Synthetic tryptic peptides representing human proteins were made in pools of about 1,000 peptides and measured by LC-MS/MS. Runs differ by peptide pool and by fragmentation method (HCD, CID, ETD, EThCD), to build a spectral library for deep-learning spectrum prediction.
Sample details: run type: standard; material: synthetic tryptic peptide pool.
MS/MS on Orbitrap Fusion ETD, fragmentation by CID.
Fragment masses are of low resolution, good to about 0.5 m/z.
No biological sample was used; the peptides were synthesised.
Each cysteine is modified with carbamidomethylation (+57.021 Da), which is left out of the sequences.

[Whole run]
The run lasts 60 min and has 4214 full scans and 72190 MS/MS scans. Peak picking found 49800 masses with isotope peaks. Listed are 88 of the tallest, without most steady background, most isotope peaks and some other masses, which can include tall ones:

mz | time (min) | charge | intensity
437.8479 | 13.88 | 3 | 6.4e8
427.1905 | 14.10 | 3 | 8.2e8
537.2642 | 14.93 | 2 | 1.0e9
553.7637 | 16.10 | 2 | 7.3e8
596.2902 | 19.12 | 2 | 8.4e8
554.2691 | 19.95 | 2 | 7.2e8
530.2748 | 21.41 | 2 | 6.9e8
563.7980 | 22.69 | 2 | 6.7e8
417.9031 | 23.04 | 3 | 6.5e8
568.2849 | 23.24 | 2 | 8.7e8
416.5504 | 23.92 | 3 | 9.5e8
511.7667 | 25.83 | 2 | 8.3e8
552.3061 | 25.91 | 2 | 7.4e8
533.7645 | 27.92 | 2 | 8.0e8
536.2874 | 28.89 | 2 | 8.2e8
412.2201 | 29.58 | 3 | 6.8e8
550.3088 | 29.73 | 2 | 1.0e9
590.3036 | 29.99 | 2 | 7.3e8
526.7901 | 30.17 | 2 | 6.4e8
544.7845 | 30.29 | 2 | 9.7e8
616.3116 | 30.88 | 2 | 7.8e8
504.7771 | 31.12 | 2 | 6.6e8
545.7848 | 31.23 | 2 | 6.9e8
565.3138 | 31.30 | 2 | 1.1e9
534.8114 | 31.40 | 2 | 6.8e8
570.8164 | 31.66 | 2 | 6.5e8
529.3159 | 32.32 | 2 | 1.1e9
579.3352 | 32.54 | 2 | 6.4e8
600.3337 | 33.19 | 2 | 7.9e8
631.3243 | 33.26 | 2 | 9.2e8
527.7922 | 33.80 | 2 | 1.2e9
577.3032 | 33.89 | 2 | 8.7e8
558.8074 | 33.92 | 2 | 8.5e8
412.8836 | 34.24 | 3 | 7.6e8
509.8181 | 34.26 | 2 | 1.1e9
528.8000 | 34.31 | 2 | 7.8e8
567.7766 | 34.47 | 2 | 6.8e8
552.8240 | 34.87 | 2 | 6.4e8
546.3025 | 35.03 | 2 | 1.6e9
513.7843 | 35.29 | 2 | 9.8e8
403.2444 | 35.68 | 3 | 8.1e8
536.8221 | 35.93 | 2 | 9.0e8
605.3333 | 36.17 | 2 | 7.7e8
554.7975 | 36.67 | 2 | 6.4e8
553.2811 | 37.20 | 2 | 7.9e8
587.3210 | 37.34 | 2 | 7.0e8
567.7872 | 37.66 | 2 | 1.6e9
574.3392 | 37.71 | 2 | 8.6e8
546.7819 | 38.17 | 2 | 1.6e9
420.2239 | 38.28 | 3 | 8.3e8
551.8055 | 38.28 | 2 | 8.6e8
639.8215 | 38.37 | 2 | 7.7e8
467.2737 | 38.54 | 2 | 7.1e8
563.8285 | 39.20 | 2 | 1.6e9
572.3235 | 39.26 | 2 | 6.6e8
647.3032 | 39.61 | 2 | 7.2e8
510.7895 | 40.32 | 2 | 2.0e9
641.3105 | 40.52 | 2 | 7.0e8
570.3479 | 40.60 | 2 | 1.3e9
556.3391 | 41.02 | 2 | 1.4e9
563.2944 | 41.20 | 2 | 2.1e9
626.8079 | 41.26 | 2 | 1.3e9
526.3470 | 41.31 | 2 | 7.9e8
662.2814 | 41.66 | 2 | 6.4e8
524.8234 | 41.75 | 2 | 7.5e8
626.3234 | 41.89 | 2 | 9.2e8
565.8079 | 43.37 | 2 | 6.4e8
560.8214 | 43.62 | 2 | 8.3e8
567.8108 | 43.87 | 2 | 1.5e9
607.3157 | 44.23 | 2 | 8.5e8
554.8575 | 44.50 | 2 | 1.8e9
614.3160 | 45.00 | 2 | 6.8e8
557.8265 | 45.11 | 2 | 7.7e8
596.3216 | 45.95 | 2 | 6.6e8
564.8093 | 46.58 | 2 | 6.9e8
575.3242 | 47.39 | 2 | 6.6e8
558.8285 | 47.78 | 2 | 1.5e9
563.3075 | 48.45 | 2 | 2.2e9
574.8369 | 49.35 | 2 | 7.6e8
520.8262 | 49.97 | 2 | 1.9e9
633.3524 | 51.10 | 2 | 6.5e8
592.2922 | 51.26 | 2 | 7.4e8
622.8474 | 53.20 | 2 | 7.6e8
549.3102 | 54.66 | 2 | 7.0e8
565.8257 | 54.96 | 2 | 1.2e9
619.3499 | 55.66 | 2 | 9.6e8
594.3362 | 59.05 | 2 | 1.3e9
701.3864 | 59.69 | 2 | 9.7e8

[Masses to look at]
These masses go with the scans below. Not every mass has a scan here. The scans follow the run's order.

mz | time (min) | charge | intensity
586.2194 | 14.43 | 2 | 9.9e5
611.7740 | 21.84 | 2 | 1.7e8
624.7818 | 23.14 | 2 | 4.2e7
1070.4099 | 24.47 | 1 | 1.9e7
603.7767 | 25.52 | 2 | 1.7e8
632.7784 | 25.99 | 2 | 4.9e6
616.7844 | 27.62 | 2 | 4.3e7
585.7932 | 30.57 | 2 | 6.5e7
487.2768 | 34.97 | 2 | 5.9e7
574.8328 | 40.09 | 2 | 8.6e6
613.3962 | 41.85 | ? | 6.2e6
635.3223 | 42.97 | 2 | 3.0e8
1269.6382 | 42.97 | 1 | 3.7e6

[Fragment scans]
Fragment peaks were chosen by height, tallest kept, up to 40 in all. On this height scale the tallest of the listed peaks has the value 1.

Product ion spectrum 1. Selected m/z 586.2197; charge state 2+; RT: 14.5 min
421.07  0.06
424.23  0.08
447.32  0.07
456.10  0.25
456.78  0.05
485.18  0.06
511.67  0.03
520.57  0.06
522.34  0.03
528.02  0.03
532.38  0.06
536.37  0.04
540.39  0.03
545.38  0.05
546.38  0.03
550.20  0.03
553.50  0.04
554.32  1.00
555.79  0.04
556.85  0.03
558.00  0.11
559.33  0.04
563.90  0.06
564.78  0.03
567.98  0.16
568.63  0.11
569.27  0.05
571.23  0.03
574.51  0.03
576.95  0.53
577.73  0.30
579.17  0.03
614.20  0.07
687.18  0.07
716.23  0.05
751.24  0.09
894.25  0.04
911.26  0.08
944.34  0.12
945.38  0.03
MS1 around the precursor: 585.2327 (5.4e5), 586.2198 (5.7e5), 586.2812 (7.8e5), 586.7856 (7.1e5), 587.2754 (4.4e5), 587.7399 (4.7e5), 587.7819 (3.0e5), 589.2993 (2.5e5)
Peptide matches:
1) MECHEYM[+15.9949]R	99%
Fragment annotation:
- p-H2O 2+, 576.95
- y6 2+, 456.10
- b4, 558.00
- y5, 751.24
- y6, 911.26
- y4, 614.20
- b5, 687.18
- b3, 421.07
- y3, 485.18
- y6-NH3, 894.25

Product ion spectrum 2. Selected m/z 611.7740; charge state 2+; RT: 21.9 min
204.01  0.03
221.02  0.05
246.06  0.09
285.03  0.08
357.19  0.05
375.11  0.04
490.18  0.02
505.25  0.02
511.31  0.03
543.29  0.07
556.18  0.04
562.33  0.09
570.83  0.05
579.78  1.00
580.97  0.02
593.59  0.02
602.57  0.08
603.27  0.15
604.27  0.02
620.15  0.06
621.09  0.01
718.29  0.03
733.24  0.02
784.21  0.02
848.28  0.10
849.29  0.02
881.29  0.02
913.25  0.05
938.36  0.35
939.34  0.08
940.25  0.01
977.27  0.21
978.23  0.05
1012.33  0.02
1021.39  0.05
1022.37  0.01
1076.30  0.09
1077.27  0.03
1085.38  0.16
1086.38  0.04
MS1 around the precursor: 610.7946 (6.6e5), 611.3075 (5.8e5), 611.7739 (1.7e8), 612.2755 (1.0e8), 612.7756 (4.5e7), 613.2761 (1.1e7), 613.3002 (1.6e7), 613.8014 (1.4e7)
Peptide matches:
1) HM[+15.9949]GYDIDEVK	99%
Fragment annotation:
- y8, 938.36
- b8, 977.27
- y9, 1085.38
- y5, 603.27
- b7, 848.28
- b9, 1076.30
- y2, 246.06
- b2, 285.03
- y8 iso1, 939.34
- y9 2+, 543.29
- b5, 620.15
- y3-H2O, 357.19
- b8 iso1, 978.23
- y9 iso1, 1086.38
- y3, 375.11
- y6, 718.29
- b9 iso1, 1077.27
- b6, 733.24
- y4, 490.18
- y5 iso1, 604.27
- b7 iso1, 849.29
- b5 iso1, 621.09

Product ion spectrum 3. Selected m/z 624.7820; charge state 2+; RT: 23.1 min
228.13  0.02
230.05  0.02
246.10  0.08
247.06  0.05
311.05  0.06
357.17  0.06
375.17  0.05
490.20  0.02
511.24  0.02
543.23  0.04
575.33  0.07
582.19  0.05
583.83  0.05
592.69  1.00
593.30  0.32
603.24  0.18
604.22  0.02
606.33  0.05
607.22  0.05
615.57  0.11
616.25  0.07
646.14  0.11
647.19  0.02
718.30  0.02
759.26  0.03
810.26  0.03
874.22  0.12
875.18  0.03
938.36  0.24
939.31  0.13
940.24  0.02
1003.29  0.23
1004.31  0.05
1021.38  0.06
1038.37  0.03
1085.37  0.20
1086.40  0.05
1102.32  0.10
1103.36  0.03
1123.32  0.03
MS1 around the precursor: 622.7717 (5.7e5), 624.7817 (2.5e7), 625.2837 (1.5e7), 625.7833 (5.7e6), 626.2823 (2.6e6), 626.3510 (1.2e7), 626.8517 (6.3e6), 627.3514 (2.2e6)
Relative to scan 2, the neutral mass is about 26.02 Da heavier. Shared peaks include that scan's y2, y3, y4, y5, y6, y8, y9 and y9 2+. Shifted by that mass: that scan's b2 to 311.05, b5 to 646.14, b6 to 759.26, b7 to 874.22, b8 to 1003.29.
Peptide matches:
1) [+26.0157]-HM[+15.9949]GYDIDEVK	85%
Fragment annotation:
- y8, 938.36
- b8, 1003.29
- y9, 1085.37
- y5, 603.24
- y8 iso1, 939.31
- b7, 874.22
- p-H2O 2+, 615.57
- b5, 646.14
- b9, 1102.32
- y2, 246.10
- b2, 311.05
- y3-H2O, 357.17
- b8 iso1, 1004.31
- y3, 375.17
- y9 iso1, 1086.40
- y9 2+, 543.23
- b6, 759.26
- b9 iso1, 1103.36
- b7 iso1, 875.18
- y5 iso1, 604.22
- y6, 718.30
- y4, 490.20
- b5 iso1, 647.19
- y2-H2O, 228.13

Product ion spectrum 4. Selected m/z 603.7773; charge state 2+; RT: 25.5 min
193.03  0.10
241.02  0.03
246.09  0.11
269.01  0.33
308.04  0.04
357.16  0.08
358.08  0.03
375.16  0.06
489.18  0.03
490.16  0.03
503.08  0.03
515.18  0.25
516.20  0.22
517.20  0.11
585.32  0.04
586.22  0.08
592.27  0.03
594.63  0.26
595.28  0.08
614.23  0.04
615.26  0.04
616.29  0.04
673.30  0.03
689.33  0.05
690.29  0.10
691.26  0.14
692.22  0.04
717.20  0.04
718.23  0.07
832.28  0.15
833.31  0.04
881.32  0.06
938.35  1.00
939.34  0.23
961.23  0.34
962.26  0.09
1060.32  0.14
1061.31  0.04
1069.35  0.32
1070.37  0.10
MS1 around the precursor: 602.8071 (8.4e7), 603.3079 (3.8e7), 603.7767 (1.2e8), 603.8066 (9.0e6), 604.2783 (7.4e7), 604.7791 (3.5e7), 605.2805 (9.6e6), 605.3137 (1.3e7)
Relative to scan 2, this peptide measures about 15.99 Da lighter. Recurring here: scan 2's y2, y3, y4, y6 and y8. Moved by the same mass: scan 2's b2 to 269.01, b6 to 717.20, b7 to 832.28, b8 to 961.23, b9 to 1060.32.
Peptide matches:
1) HMGYDIDEVK	99%
Fragment annotation:
- y8, 938.35
- b8, 961.23
- b2, 269.01
- y9, 1069.35
- p-H2O 2+, 594.63
- y8 iso1, 939.34
- b7, 832.28
- b9, 1060.32
- y2, 246.09
- y9 iso1, 1070.37
- b8 iso1, 962.26
- y3-H2O, 357.16
- y6, 718.23
- y3, 375.16
- y7, 881.32
- b6, 717.20
- y5-H2O, 585.32
- b3-H2O, 308.04
- b7 iso1, 833.31
- b9 iso1, 1061.31
- a2, 241.02
- b4, 489.18
- y4, 490.16

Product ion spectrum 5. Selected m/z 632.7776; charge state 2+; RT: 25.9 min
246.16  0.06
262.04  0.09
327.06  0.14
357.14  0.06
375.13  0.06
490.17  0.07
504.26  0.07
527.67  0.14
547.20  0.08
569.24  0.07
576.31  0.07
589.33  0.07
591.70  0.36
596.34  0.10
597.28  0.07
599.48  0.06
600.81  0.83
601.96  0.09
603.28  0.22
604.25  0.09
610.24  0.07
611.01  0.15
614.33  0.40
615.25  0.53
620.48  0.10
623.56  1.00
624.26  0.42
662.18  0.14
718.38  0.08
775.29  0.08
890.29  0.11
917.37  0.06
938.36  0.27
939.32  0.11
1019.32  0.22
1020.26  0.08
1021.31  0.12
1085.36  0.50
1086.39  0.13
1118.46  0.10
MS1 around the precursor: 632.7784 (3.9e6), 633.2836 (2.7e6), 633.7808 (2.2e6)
Relative to scan 2, the neutral mass is about 42.01 Da heavier. The peaks in common include scan 2's y2, y3, y4, y5, y6, y8 and y9. Moved by the same mass: that scan's b2 to 327.06, b5 to 662.18, b6 to 775.29, b7 to 890.29, b8 to 1019.32.
Peptide matches:
1) [+42.0106]-HM[+15.9949]GYDIDEVK	85%
Fragment annotation:
- p-H2O 2+, 623.56
- y9, 1085.36
- y8, 938.36
- b8, 1019.32
- y5, 603.28
- b2, 327.06
- b5, 662.18
- y9 iso1, 1086.39
- y8 iso1, 939.32
- b7, 890.29
- b9, 1118.46
- y5 iso1, 604.25
- b8 iso1, 1020.26
- b6, 775.29
- b4, 547.20
- y6, 718.38
- y4, 490.17
- y3, 375.13
- y2, 246.16
- y3-H2O, 357.14

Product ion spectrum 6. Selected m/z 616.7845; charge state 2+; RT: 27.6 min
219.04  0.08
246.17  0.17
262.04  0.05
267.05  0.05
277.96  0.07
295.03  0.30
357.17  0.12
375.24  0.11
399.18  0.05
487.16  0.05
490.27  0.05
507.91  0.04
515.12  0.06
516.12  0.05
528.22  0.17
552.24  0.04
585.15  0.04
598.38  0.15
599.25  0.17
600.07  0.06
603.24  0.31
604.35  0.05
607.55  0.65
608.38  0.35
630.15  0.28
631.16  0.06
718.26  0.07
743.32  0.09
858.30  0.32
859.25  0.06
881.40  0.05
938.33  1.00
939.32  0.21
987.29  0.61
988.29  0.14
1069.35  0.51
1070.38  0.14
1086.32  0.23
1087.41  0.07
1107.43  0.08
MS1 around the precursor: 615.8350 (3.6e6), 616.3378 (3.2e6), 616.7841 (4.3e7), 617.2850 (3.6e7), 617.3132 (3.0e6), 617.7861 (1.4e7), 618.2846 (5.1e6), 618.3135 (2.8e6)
Compared with scan 3, the neutral mass is about 16.00 Da lighter. The peaks in common include that scan's y2, y3, y4, y5, y6 and y8. Shifted by that mass: that scan's b2 to 295.03, b5 to 630.15, b6 to 743.32, b7 to 858.30, b8 to 987.29.
Peptide matches:
1) [+26.0157]-HMGYDIDEVK	85%
Fragment annotation:
- y8, 938.33
- p-H2O 2+, 607.55
- b8, 987.29
- y9, 1069.35
- b7, 858.30
- y5, 603.24
- b2, 295.03
- b5, 630.15
- b9, 1086.32
- y8 iso1, 939.32
- y2, 246.17
- y9 iso1, 1070.38
- b8 iso1, 988.29
- y3-H2O, 357.17
- y3, 375.24
- b6, 743.32
- y6, 718.26
- b9 iso1, 1087.41
- b7 iso1, 859.25
- b4, 515.12
- b5 iso1, 631.16
- y5 iso1, 604.35
- a4, 487.16
- y4, 490.27
- a2, 267.05
- y7, 881.40
- y5-H2O, 585.15

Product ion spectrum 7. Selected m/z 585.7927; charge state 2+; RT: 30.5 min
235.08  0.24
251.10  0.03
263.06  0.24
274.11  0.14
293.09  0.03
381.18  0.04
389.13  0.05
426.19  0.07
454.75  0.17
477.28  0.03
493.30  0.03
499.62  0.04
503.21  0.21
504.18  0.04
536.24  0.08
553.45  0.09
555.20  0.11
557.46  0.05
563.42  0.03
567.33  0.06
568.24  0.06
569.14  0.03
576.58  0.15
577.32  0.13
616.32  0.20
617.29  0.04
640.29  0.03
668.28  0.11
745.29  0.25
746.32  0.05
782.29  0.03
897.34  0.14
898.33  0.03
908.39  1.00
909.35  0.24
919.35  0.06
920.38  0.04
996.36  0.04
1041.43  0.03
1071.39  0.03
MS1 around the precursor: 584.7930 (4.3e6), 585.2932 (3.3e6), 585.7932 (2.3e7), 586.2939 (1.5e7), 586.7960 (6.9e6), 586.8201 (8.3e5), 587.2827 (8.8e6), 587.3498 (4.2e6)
Peptide matches:
1) VYYELNDVR	99%
Fragment annotation:
- y7, 908.39
- y6, 745.29
- a2, 235.08
- y7 iso1, 909.35
- b2, 263.06
- y4, 503.21
- y5, 616.32
- y7 2+, 454.75
- p-H2O 2+, 576.58
- y2, 274.11
- b7, 897.34
- b5, 668.28
- b4, 555.20
- y8 2+, 536.24
- b3, 426.19
- y3, 389.13
- y6 iso1, 746.32
- y5 iso1, 617.29
- b8, 996.36
- y4 iso1, 504.18
- b6, 782.29
- a5, 640.29
- b7 iso1, 898.33
- y8, 1071.39

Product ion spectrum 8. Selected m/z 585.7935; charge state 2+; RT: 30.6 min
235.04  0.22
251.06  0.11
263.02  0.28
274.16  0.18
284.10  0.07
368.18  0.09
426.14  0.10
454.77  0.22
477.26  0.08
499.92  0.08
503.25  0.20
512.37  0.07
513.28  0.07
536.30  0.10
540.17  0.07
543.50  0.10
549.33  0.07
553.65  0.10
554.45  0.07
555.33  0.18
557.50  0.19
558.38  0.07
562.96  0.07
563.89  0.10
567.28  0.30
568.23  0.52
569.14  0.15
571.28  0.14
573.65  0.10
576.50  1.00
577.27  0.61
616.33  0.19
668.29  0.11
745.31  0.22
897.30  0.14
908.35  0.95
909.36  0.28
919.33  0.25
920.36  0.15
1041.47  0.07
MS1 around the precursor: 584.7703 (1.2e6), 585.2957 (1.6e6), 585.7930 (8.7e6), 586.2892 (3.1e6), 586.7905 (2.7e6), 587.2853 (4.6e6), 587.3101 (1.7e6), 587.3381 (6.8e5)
Same precursor as scan 7 and at about the same time. Recurring here: scan 7's b7, y2, y4, y5, y6, y7, y7 2+ and y8 2+.
Peptide matches:
1) VYYELNDVR	99%
Fragment annotation:
- p-H2O 2+, 576.50
- y7, 908.35
- b2, 263.02
- y7 iso1, 909.36
- y6, 745.31
- a2, 235.04
- y7 2+, 454.77
- y4, 503.25
- y5, 616.33
- y2, 274.16
- b4, 555.33
- b7, 897.30
- b5, 668.29
- b3, 426.14
- y8 2+, 536.30

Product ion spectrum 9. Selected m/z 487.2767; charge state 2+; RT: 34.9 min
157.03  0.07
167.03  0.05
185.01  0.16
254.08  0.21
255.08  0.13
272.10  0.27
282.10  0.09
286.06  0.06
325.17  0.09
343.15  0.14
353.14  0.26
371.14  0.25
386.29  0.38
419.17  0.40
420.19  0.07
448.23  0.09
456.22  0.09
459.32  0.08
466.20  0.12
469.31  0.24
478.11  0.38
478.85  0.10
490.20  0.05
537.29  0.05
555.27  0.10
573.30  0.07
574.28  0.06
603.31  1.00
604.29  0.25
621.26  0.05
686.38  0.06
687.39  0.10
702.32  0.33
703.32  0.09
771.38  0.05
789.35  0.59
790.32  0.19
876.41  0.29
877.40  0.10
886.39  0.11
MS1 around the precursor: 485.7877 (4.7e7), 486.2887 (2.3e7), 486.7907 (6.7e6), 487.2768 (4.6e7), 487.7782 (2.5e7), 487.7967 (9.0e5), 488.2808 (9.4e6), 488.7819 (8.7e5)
Peptide matches:
1) PSSVLAFPR	99%
Fragment annotation:
- y5, 603.31
- y7, 789.35
- y3, 419.17
- y7-H2O 2+, 386.29
- p-H2O 2+, 478.11
- y6, 702.32
- y8, 876.41
- b3 or y2, 272.10
- b4-H2O, 353.14
- y5 iso1, 604.29
- b4, 371.14
- b3-H2O or y2-H2O, 254.08
- y7 iso1, 790.32
- b2, 185.01
- b5-H2O, 466.20
- b6, 555.27
- y8 iso1, 877.40
- y6 iso1, 703.32
- a5, 456.22
- y3 iso1, 420.19
- b6-H2O, 537.29
- b2-H2O, 167.03
- y4, 490.20

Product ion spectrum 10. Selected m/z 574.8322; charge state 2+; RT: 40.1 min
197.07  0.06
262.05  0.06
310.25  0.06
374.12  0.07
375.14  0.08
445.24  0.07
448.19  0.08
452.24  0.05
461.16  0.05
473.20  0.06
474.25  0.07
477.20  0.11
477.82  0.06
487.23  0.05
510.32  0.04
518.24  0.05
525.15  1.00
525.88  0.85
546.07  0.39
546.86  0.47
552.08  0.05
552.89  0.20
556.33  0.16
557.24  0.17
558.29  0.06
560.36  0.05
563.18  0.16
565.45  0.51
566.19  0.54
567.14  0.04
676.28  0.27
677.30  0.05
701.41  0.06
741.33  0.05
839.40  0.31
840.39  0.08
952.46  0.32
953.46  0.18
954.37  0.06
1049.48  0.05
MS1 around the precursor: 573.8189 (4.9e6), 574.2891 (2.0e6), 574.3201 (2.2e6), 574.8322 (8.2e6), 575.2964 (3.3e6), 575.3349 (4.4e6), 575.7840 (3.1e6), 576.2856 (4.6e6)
Peptide matches: unidentified

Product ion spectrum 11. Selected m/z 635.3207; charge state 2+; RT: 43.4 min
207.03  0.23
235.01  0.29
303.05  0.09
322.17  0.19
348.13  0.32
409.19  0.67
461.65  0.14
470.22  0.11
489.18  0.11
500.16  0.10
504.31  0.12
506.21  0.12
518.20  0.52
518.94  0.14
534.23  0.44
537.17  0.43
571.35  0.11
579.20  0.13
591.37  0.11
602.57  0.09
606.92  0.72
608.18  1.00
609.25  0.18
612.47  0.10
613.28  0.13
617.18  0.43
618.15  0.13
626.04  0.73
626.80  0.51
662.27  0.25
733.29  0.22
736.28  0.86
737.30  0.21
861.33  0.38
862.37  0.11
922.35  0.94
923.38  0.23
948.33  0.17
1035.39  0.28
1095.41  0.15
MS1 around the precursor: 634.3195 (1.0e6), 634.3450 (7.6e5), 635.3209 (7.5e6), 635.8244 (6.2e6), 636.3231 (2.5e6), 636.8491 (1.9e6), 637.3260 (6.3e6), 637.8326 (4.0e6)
Peptide matches:
1) SFLWQAQSFR	99%
Fragment annotation:
- y5, 608.18
- y7, 922.35
- y6, 736.28
- p-H2O 2+, 626.04
- y3, 409.19
- y8 2+, 518.20
- b4, 534.23
- y4, 537.17
- b7, 861.33
- b3, 348.13
- b2, 235.01
- y8, 1035.39
- b5, 662.27
- a2, 207.03
- y7 iso1, 923.38
- b6, 733.29
- y6 iso1, 737.30
- y2, 322.17
- y5 iso1, 609.25
- b8, 948.33
- b9, 1095.41
- y7 2+, 461.65
- a4, 506.21
- b7 iso1, 862.37

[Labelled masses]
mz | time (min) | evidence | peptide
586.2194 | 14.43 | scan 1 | MECHEYM[+15.9949]R
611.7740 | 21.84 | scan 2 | HM[+15.9949]GYDIDEVK
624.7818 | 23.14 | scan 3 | [+26.0157]-HM[+15.9949]GYDIDEVK
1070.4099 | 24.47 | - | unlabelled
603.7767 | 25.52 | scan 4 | HMGYDIDEVK
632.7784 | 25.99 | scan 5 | [+42.0106]-HM[+15.9949]GYDIDEVK
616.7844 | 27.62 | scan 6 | [+26.0157]-HMGYDIDEVK
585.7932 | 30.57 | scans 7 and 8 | VYYELNDVR
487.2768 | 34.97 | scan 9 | PSSVLAFPR
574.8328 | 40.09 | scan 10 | unlabelled
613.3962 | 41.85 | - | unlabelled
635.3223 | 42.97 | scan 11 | SFLWQAQSFR
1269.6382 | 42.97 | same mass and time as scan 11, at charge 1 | SFLWQAQSFR